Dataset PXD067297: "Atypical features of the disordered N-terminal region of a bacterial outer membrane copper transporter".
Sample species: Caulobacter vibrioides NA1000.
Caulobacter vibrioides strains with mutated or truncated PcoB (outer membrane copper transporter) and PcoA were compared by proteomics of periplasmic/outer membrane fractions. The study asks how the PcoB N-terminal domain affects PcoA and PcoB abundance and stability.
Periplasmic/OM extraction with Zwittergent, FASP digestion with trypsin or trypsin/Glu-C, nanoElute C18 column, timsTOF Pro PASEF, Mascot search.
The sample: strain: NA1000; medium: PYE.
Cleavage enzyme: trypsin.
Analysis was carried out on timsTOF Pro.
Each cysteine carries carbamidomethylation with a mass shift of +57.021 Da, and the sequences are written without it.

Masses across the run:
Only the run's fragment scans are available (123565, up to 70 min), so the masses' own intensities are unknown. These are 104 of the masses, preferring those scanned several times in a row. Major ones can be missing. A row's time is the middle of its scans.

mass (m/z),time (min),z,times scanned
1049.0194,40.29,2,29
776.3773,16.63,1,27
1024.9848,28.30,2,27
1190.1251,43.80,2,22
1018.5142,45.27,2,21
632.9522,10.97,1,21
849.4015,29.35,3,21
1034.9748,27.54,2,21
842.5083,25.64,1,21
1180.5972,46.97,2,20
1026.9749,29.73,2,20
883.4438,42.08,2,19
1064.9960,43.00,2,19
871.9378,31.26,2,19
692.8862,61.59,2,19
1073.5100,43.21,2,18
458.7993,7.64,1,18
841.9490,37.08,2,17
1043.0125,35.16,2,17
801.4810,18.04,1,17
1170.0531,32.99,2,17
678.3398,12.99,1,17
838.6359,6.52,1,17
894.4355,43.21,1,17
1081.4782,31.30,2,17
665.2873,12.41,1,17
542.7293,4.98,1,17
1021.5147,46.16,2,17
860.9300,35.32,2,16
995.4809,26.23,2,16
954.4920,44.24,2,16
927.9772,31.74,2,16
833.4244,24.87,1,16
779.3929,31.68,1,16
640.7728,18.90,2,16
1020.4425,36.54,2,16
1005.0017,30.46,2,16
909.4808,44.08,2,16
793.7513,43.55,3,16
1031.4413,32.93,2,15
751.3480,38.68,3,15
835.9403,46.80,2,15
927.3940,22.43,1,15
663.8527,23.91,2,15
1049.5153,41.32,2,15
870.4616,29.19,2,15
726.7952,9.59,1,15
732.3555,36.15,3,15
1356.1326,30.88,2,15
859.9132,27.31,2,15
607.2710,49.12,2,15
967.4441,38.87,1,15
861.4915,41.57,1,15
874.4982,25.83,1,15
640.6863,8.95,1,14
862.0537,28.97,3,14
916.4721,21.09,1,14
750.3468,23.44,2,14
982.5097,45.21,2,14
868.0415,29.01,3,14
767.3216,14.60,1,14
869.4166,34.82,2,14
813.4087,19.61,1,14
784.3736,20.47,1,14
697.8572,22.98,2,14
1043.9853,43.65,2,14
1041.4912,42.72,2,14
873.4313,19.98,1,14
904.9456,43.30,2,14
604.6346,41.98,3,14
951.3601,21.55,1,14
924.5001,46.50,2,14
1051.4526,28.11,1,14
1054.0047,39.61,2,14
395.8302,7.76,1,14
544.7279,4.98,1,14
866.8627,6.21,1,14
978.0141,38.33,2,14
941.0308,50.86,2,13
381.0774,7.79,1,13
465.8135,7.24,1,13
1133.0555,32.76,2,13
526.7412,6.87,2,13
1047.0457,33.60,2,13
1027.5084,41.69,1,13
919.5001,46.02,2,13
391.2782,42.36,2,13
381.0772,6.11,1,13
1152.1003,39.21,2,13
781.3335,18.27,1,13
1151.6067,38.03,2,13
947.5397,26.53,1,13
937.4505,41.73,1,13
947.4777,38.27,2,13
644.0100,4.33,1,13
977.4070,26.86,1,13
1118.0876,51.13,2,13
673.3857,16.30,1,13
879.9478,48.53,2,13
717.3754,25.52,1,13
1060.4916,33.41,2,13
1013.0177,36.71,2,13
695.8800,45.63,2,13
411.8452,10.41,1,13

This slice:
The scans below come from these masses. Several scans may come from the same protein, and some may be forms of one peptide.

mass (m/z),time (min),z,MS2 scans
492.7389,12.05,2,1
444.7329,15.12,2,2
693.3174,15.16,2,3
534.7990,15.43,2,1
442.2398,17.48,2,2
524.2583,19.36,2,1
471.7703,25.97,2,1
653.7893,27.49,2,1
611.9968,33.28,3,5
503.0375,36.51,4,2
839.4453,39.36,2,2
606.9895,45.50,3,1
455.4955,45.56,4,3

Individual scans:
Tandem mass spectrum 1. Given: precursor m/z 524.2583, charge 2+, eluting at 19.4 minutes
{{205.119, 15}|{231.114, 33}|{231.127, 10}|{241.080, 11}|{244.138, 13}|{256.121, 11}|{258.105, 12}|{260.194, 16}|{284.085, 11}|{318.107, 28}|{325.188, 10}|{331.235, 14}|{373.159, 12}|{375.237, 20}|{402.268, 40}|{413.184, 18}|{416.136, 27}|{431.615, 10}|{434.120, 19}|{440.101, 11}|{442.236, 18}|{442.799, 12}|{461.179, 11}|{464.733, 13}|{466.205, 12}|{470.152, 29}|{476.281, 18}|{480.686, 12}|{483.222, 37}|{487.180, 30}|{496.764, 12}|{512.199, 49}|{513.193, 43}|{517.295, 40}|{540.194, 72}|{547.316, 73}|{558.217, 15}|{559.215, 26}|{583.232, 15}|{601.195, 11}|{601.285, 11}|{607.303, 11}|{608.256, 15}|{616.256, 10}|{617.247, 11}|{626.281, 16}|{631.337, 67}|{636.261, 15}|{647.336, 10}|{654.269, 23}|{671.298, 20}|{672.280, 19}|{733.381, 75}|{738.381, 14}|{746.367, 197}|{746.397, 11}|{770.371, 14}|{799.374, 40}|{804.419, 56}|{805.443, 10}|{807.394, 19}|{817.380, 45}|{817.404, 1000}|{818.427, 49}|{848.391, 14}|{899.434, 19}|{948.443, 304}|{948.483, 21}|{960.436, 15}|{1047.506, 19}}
Explained peaks: 231.114 [b2], 258.105 [int DAA], 260.194 [y2], 318.107 [int MAD], 331.235 [y3], 402.268 [y4], 416.136 [int ADND], 466.205 [y9-NH3^2], 517.295 [y5], 631.337 [y6], 746.367 [y7], 817.404 [y8], 948.443 [y9], 1047.506 [p]
Best hit: VMADNDAALK
Certainty: 99%
Source protein: Acetyltransferase (CCNA_01531, A0A0H3C9M8)

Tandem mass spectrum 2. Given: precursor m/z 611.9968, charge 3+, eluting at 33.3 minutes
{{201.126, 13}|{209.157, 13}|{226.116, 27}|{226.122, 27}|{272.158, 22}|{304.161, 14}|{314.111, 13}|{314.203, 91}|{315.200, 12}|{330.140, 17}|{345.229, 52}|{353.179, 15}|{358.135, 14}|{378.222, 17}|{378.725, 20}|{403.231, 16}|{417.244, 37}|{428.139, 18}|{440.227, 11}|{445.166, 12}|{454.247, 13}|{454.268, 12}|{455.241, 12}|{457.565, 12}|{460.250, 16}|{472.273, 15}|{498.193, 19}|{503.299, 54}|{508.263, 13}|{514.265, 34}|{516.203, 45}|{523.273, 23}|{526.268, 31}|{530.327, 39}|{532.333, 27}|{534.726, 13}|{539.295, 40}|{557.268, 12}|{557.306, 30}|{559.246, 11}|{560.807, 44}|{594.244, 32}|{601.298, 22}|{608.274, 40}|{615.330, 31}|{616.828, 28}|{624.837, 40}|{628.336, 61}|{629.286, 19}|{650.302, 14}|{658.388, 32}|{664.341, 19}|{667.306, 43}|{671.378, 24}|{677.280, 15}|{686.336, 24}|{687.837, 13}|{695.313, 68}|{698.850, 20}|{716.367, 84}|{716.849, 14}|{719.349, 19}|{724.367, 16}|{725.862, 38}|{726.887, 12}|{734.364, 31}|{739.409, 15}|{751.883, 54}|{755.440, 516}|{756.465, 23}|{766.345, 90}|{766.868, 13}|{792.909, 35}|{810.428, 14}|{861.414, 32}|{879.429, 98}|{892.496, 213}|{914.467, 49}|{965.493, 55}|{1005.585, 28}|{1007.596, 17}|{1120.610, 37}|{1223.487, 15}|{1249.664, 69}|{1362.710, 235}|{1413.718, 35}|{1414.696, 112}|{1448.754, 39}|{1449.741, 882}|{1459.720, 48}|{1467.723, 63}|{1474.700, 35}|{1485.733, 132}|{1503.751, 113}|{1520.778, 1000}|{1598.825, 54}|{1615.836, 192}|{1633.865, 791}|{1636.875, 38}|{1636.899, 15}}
Explained peaks: 201.126 [b2], 226.116 [int PQ], 272.158 [int LAS], 304.161 [y2], 314.203 [b3], 330.140 [int SNQ], 358.135 [int NQD], 378.222 [y6^2], 417.244 [y3], 445.166 [int SNQD], 454.268 [b5-H2O], 472.273 [b5], 503.299 [y8^2], 530.327 [y4], 560.807 [y9^2], 624.837 [y10^2], 658.388 [y5], 716.367 [y12-H2O^2], 751.883 [y13-H2O^2], 755.440 [y6], 892.496 [y7], 1005.585 [y8], 1120.610 [y9], 1362.710 [y11], 1449.741 [y12], 1503.751 [y13-NH3], 1520.778 [y13], 1615.836 [y14-H2O], 1633.865 [y14]
Best hit: SILASNQDLHPQILER
Certainty: 99%
Source protein: Inositol-1-monophosphatase (suhB, Q9A3D5)

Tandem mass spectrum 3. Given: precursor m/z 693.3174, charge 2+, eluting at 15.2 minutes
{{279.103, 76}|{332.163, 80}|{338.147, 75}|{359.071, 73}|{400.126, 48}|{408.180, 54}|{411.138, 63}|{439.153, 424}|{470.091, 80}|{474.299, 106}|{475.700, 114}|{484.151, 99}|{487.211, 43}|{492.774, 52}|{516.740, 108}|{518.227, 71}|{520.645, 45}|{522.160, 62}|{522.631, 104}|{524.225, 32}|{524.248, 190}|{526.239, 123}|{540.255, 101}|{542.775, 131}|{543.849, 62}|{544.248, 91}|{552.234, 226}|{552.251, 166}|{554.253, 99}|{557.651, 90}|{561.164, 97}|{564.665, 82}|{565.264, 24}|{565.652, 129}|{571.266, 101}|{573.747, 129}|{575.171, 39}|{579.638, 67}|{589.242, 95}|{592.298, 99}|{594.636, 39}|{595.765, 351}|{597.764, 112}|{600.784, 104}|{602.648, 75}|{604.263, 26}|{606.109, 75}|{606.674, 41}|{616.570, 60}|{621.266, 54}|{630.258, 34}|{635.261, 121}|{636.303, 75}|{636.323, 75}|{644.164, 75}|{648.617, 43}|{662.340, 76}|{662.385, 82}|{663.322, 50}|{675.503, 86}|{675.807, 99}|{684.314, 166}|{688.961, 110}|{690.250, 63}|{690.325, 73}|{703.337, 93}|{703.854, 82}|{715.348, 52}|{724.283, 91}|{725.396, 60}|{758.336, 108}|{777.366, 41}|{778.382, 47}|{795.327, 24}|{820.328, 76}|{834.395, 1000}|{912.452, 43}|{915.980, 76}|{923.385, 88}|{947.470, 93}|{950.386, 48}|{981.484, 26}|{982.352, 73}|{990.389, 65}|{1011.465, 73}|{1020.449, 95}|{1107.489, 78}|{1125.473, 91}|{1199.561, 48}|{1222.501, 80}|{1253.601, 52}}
Explained peaks: 439.153 [b4], 542.775 [y11^2], 552.234 [b5], 662.340 [y7], 684.314 [p-H2O^2], 724.283 [b7], 777.366 [y8], 795.327 [b8], 834.395 [y9], 947.470 [y10], 1125.473 [b12], 1199.561 [y12], 1222.501 [b13-NH3]
Best hit: DADHIGDAATASNK
Certainty: 99%
Source protein: Methyl-accepting chemotaxis protein (CCNA_02364, A0A0H3CBW6)

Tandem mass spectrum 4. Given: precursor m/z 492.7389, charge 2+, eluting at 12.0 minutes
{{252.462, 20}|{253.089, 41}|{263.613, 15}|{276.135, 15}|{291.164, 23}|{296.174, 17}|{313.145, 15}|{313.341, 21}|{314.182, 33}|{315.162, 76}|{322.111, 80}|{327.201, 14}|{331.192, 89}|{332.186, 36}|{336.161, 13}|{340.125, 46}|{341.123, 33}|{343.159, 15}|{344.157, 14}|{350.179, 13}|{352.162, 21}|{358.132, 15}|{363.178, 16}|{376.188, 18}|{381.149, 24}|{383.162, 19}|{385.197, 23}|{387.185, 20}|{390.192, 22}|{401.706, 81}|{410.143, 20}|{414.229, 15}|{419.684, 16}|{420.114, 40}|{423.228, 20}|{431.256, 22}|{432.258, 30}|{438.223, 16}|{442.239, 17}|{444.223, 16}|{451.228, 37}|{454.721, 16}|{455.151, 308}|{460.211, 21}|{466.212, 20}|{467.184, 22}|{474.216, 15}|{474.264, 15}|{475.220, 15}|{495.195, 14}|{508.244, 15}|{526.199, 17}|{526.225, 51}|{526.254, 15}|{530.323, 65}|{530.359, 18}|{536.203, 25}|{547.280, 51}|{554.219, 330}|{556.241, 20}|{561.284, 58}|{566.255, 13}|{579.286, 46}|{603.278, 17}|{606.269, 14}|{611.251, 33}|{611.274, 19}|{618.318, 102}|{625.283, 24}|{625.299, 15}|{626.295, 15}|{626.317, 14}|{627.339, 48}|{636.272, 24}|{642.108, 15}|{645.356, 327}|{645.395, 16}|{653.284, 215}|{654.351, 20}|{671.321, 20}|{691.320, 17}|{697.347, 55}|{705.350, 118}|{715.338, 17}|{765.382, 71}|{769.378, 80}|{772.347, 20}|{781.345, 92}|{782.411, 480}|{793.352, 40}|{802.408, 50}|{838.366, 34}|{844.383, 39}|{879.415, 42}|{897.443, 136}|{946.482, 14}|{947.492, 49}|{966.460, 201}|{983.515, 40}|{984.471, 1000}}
Explained peaks: 314.182 [y6-H2O^2], 315.162 [y3-NH3], 322.111 [b3-H2O], 327.201 [int VVQ], 340.125 [b3], 352.162 [int HDV], 414.229 [y4-NH3], 419.684 [b8^2], 431.256 [y4], 451.228 [int HDVV], 455.151 [b4], 467.184 [int DHDV], 526.225 [a5], 530.323 [y5], 536.203 [b5-H2O], 554.219 [b5], 627.339 [y6-H2O], 645.356 [y6], 653.284 [b6], 765.382 [y7-NH3], 781.345 [b7], 782.411 [y7], 838.366 [b8], 879.415 [y8-H2O], 897.443 [y8], 984.471 [p]
Best hit: SDHDVVQGK
Certainty: 99%
Source protein: Inositol-1-monophosphatase (suhB, Q9A3D5)

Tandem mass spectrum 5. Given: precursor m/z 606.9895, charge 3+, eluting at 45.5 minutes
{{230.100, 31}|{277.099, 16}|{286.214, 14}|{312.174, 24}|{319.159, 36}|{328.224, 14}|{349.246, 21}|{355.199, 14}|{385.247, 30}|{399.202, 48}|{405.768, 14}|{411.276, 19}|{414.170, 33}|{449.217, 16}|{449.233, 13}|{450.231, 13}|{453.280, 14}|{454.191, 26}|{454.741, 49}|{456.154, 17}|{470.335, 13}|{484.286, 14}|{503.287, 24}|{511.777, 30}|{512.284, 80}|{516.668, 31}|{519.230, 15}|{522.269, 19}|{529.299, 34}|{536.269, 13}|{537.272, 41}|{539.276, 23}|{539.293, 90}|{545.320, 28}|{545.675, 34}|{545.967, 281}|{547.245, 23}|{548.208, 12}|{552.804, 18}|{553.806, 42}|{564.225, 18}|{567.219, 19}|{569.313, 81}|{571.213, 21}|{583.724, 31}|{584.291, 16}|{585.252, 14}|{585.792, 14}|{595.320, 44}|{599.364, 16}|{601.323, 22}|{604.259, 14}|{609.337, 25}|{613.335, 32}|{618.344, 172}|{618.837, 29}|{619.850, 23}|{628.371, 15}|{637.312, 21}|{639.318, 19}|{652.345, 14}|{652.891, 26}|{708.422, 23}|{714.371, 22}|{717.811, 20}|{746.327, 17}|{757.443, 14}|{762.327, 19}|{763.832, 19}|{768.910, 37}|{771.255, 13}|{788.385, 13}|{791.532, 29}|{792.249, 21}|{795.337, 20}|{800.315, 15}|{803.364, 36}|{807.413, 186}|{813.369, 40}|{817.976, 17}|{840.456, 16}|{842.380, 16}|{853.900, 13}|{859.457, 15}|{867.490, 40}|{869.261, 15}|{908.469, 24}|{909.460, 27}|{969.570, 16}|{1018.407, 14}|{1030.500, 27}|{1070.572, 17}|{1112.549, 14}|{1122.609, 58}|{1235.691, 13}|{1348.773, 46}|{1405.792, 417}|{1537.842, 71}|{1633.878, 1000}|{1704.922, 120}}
Explained peaks: 312.174 [y2], 319.159 [y5^2], 328.224 [int LLT], 385.247 [int GLLT], 449.233 [y3], 454.741 [y8^2], 536.269 [y4], 552.804 [y10-H2O^2], 584.291 [b7], 601.323 [p-NH3^3], 609.337 [y11-H2O^2], 613.335 [int PMGLLT], 618.344 [y11^2], 637.312 [y5], 768.910 [y14^2], 807.413 [y7], 908.469 [y8], 1122.609 [y10], 1235.691 [y11], 1348.773 [y12], 1405.792 [y13], 1633.878 [y15], 1704.922 [y16]
Best hit: GGAPMGLLTLTGLTSHHR
Certainty: 99%
Source protein: Acetyltransferase (CCNA_01531, A0A0H3C9M8)

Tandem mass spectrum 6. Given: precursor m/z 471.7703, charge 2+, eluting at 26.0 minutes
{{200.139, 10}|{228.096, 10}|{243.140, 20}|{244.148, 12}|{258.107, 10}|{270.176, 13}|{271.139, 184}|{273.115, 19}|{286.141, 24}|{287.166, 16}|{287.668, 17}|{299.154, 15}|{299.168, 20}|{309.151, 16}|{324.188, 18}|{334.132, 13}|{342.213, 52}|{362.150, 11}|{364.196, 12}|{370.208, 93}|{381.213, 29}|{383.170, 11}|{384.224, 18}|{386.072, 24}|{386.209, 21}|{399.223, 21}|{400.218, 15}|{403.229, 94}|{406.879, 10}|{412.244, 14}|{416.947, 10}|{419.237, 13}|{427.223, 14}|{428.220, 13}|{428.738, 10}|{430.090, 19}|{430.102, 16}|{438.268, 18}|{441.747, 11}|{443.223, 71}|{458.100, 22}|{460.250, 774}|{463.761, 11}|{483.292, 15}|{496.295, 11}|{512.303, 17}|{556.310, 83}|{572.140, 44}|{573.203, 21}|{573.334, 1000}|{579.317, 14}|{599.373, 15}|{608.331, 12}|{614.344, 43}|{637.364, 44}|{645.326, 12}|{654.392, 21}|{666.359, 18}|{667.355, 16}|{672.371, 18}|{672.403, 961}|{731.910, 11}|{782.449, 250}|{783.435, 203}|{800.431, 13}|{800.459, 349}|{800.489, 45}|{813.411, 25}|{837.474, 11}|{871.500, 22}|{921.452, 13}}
Explained peaks: 271.139 [b3], 273.115 [y2-NH3], 286.141 [int GLD], 342.213 [a4], 370.208 [b4], 399.223 [int LGLD], 403.229 [y3], 443.223 [y4-NH3], 460.250 [y4], 483.292 [b5], 556.310 [y5-NH3], 573.334 [y5], 654.392 [y6-H2O], 672.403 [y6], 782.449 [y7-H2O], 783.435 [y7-NH3], 800.459 [y7], 871.500 [y8]
Best hit: AAQVLGLDR
Certainty: 99%
Source protein: Acetyltransferase (CCNA_01531, A0A0H3C9M8)

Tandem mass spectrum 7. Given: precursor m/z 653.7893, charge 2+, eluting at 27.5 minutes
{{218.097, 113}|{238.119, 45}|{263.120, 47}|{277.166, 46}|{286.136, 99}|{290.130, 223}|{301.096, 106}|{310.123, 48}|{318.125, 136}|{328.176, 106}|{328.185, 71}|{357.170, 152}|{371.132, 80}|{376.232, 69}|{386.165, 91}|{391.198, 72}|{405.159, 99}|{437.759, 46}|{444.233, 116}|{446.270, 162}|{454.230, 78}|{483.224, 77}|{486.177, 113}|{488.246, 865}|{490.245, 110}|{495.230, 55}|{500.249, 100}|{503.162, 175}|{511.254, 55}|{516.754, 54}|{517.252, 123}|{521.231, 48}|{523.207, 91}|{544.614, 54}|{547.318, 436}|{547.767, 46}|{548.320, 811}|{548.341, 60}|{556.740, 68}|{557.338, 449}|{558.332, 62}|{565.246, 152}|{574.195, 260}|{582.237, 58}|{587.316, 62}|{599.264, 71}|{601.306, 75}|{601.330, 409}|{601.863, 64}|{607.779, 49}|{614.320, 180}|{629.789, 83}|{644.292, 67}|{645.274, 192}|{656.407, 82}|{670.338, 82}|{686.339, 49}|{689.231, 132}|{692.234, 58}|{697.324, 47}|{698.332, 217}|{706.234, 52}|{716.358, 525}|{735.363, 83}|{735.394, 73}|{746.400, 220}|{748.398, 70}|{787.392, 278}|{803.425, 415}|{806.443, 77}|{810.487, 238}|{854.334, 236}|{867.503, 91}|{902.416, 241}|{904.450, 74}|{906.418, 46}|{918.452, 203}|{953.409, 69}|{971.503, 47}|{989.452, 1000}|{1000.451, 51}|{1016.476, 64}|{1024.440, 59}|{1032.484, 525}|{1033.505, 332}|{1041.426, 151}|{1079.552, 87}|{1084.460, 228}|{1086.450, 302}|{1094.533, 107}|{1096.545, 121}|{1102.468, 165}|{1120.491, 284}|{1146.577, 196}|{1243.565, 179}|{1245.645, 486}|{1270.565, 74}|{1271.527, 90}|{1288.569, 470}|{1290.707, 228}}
Explained peaks: 290.130 [a2], 318.125 [b2], 391.198 [y3], 405.159 [b3], 488.246 [y4], 495.230 [y9^2], 601.330 [y5], 645.274 [p-NH3^2], 716.358 [y6], 787.392 [y7], 902.416 [y8], 989.452 [y9], 1120.491 [y10]
Best hit: WMSDADLPSRE
Certainty: 99%
Source protein: Acetyltransferase (CCNA_01531, A0A0H3C9M8)

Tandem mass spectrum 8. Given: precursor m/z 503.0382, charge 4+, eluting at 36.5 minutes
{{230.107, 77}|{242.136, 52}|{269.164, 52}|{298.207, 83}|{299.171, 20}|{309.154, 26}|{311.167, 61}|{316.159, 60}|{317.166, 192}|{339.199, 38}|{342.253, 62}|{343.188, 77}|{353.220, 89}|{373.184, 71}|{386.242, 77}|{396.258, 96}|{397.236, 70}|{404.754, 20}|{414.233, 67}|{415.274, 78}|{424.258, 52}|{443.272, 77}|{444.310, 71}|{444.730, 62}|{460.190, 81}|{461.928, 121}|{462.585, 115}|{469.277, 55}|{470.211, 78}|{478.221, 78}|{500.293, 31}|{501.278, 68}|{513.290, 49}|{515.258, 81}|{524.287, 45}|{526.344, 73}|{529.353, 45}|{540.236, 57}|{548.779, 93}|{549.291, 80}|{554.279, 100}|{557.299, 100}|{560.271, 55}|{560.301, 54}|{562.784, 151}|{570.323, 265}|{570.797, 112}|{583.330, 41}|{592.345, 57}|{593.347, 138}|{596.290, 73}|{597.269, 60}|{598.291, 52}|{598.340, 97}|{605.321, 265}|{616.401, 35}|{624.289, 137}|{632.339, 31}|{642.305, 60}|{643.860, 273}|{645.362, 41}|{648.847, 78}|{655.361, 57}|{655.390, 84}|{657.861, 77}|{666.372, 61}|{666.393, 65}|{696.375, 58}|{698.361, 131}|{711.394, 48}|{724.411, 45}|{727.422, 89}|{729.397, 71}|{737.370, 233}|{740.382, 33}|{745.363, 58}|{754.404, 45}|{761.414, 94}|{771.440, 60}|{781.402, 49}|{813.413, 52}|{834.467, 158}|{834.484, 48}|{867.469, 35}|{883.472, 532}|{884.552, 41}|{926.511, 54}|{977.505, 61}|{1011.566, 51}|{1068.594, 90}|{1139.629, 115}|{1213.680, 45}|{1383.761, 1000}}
Explained peaks: 298.207 [b3], 373.184 [int PFAG], 461.928 [y13^3], 470.211 [int HGQF], 501.278 [int PFAGK], 570.323 [y11^2], 592.345 [y5], 624.289 [int PGHGQF], 643.860 [y12^2], 729.397 [y6], 883.472 [y8], 1011.566 [y9], 1068.594 [y10], 1139.629 [y11], 1383.761 [y13]
Best hit: AILATGVPFAGKPGHGQFLK
Certainty: 90%
Source protein: Inositol-1-monophosphatase (suhB, Q9A3D5)

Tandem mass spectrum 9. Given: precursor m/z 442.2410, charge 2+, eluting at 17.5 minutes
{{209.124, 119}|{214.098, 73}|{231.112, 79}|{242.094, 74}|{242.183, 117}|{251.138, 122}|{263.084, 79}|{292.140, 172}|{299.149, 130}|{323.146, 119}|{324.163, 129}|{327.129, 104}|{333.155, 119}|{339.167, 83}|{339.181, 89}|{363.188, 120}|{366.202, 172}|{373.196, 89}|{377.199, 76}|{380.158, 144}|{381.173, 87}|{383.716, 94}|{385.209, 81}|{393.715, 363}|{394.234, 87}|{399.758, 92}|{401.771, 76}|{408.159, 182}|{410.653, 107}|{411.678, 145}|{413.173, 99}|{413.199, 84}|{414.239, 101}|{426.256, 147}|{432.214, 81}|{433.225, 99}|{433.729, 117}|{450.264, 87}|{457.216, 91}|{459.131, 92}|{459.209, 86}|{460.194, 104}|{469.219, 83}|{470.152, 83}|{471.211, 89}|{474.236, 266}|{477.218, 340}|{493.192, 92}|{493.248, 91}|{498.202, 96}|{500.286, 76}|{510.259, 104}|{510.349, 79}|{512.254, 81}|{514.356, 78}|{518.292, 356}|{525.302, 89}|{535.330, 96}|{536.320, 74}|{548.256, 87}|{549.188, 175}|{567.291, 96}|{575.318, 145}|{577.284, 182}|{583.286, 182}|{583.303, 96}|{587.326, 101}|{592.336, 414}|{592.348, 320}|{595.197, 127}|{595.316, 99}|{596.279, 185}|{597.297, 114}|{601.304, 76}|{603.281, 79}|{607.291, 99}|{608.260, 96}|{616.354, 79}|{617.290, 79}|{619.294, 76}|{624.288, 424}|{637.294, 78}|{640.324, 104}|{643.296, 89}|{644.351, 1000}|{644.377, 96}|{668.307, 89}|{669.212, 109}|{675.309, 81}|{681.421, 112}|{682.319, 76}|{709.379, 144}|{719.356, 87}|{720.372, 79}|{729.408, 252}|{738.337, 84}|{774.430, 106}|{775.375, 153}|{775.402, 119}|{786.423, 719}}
Explained peaks: 292.140 [b3], 323.146 [int HGQ], 333.155 [int GQF], 385.209 [y7-NH3^2], 393.715 [y7^2], 433.729 [p-NH3^2], 459.209 [b5-H2O], 460.194 [b5-NH3], 477.218 [b5], 518.292 [y4-NH3], 535.330 [y4], 575.318 [y5-NH3], 592.348 [y5], 624.288 [b6], 719.356 [b7-H2O], 729.408 [y6], 786.423 [y7]
Best hit: PGHGQFLK
Certainty: 99%
Source protein: Inositol-1-monophosphatase (suhB, Q9A3D5)

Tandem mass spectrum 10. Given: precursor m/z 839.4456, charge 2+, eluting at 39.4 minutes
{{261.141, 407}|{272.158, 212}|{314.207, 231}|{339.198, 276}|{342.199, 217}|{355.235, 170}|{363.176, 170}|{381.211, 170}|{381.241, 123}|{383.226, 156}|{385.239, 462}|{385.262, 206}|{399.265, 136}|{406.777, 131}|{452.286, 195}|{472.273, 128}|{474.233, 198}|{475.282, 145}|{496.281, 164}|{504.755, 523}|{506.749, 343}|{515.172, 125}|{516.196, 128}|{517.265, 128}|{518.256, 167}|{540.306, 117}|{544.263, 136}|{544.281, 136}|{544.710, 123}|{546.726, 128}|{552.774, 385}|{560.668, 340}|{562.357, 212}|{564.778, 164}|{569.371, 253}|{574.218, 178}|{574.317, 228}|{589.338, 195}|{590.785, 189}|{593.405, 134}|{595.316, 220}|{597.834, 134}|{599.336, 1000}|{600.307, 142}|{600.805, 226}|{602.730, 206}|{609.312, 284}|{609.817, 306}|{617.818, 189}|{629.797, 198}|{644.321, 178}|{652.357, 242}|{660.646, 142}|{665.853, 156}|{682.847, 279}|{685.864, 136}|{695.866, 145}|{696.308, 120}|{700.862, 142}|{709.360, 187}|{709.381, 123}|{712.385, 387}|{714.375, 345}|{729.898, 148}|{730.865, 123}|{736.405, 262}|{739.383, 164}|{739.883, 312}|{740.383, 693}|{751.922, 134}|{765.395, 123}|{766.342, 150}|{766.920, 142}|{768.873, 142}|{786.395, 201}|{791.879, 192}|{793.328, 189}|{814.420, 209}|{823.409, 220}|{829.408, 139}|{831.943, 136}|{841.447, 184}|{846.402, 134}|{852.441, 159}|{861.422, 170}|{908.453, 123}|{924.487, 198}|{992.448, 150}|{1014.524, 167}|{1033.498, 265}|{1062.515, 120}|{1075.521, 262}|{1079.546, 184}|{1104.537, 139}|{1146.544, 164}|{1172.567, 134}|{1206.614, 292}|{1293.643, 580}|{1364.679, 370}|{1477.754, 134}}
Compared with scan 2, the neutral mass is about 156.09 Da lighter. The peaks in common include scan 2's b3 and b5. Shifted by that mass: that scan's y6 to 599.336 (y5 here), y7 to 736.405 (y6 here), y11 to 1206.614 (y10 here), y12 to 1293.643 (y11 here), y13 to 1364.679 (y12 here).
Explained peaks: 261.141 [y2], 272.158 [int LAS], 314.207 [b3], 355.235 [int QIL], 363.176 [int HPQ], 385.239 [b4], 452.286 [int PQIL], 472.273 [b5], 599.336 [y5], 644.321 [b12-NH3^2], 682.847 [y12^2], 700.862 [b13-NH3^2], 709.381 [b13^2], 714.375 [b7], 730.865 [y13-NH3^2], 736.405 [y6], 739.383 [y13^2], 829.408 [b8], 924.487 [b9-H2O], 1062.515 [b10-NH3], 1075.521 [y9-NH3], 1079.546 [b10], 1206.614 [y10], 1293.643 [y11], 1364.679 [y12], 1477.754 [y13]
Best hit: SILASNQDLHPQILE
Certainty: 99%
Source protein: Inositol-1-monophosphatase (suhB, Q9A3D5)

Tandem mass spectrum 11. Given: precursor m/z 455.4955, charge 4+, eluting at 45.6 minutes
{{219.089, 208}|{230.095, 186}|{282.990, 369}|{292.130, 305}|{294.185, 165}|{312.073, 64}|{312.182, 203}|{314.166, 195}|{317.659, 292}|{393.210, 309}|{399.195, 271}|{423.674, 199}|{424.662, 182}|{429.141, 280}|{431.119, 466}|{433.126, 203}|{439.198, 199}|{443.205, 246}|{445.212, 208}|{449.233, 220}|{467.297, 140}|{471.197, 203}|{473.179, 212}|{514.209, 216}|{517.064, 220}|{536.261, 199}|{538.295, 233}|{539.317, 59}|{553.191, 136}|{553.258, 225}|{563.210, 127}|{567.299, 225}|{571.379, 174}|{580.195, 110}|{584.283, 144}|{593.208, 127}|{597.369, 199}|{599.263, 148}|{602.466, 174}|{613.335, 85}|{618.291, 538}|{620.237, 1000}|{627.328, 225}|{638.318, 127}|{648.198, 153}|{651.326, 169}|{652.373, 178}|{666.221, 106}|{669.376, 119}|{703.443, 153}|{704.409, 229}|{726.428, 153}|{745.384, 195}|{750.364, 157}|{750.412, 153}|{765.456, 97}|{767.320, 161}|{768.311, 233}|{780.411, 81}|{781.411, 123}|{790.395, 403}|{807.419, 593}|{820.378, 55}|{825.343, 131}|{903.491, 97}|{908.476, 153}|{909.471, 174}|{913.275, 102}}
The same neutral mass as scan 5, in a different charge state and at about the same time. Recurring here: scan 5's b7, y2, y3, y4, y7 and y8.
Explained peaks: 312.182 [y2], 443.205 [a6], 449.233 [y3], 471.197 [b6], 536.261 [y4], 584.283 [b7], 745.384 [b16-H2O^2], 750.412 [y6], 780.411 [b9-H2O], 790.395 [y7-NH3], 807.419 [y7], 908.476 [y8]
Best hit: GGAPMGLLTLTGLTSHHR
Certainty: 90%
Source protein: Acetyltransferase (CCNA_01531, A0A0H3C9M8)

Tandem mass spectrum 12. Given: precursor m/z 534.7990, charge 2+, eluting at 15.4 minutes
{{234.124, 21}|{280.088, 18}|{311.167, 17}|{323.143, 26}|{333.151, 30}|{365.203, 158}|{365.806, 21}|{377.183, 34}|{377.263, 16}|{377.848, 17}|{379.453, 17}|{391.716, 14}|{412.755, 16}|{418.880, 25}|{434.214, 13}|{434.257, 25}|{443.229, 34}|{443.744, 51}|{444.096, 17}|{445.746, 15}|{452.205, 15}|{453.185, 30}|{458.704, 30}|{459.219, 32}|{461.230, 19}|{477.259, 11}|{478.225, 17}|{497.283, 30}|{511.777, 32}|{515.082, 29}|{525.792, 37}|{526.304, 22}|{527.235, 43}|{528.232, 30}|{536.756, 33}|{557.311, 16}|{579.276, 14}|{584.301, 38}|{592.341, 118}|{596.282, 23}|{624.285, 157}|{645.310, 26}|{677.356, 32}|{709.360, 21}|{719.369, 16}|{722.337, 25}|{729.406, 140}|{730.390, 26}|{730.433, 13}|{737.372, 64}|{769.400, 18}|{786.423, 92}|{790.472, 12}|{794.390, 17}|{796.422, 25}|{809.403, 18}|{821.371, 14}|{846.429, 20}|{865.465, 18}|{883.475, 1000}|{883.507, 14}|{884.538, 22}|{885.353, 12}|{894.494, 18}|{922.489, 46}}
Compared with scan 9, this peptide measures about 185.12 Da heavier. Shared peaks include scan 9's y5, y6 and y7. Shifted by that mass: scan 9's b3 to 477.259 (b5 here), b6 to 809.403 (b8 here).
Explained peaks: 323.143 [int HGQ], 365.203 [y6^2], 477.259 [b5], 525.792 [p-H2O^2], 592.341 [y5], 624.285 [int PGHGQF], 645.310 [b7-NH3], 729.406 [y6], 769.400 [y7-NH3], 786.423 [y7], 809.403 [b8], 883.475 [y8], 894.494 [a9], 922.489 [b9]
Best hit: GKPGHGQFLK
Certainty: 99%
Source protein: Inositol-1-monophosphatase (suhB, Q9A3D5)

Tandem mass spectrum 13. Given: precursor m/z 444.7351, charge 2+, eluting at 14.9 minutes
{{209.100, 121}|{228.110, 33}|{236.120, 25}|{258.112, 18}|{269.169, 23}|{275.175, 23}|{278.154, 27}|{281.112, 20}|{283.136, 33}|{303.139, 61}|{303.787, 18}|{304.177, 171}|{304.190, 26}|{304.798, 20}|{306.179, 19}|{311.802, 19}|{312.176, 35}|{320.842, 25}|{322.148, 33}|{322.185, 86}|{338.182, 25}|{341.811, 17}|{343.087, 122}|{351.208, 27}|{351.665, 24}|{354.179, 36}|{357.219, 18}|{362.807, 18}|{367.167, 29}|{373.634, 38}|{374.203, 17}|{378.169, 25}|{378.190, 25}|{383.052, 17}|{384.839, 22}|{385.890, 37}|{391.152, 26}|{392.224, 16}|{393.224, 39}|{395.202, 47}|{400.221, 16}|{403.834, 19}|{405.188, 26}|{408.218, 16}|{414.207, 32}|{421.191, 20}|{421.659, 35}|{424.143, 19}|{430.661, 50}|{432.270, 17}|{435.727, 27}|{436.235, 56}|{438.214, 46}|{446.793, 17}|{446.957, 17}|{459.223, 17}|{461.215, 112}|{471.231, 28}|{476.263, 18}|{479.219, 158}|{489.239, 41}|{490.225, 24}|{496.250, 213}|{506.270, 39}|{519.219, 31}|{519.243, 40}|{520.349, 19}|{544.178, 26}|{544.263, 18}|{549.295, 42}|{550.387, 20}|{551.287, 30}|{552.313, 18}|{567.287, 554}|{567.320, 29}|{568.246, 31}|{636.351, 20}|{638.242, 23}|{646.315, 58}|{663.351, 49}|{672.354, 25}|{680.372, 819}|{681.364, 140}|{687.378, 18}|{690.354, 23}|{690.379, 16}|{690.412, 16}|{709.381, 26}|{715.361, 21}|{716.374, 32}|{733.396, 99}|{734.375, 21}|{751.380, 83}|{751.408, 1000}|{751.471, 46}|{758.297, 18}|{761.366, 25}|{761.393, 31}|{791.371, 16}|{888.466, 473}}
Explained peaks: 209.100 [b2], 304.177 [b3-H2O], 322.185 [b3], 338.182 [y2], 393.224 [b4], 395.202 [y3], 435.727 [p-H2O^2], 476.263 [b5-H2O], 479.219 [y4-NH3], 496.250 [y4], 551.287 [b6], 567.287 [y5], 663.351 [y6-NH3], 680.372 [y6], 733.396 [y7-H2O], 734.375 [y7-NH3], 751.408 [y7], 888.466 [p]
Best hit: HAIATGYR
Certainty: 99%
Source protein: S-adenosylmethionine:tRNA ribosyltransferase-isomerase (queA, B8GVF3)

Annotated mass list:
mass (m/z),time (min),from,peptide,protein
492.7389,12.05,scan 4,SDHDVVQGK,suhB
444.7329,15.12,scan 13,HAIATGYR,queA
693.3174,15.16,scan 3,DADHIGDAATASNK,Methyl-accepting chemotaxis protein (A0A0H3CBW6)
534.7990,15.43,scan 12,GKPGHGQFLK,suhB
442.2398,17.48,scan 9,PGHGQFLK,suhB
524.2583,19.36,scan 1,VMADNDAALK,Acetyltransferase (A0A0H3C9M8)
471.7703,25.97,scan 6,AAQVLGLDR,Acetyltransferase (A0A0H3C9M8)
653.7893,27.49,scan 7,WMSDADLPSRE,Acetyltransferase (A0A0H3C9M8)
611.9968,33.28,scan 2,SILASNQDLHPQILER,suhB
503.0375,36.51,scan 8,AILATGVPFAGKPGHGQFLK,suhB
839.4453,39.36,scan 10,SILASNQDLHPQILE,suhB
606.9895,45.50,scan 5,GGAPMGLLTLTGLTSHHR,Acetyltransferase (A0A0H3C9M8)
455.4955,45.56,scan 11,GGAPMGLLTLTGLTSHHR,Acetyltransferase (A0A0H3C9M8)

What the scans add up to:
- Scans 1, 5, 6, 7 and 11: 4 peptides of Acetyltransferase (CCNA_01531, A0A0H3C9M8). These scans cover residues 27-37, 60-77, 98-106 and 120-129 of its 184 residues.
- Scans 2, 4, 8, 9, 10 and 12: 6 peptides of Inositol-1-monophosphatase (suhB, Q9A3D5). These scans cover residues 146-165 and 228-252 of its 256 residues.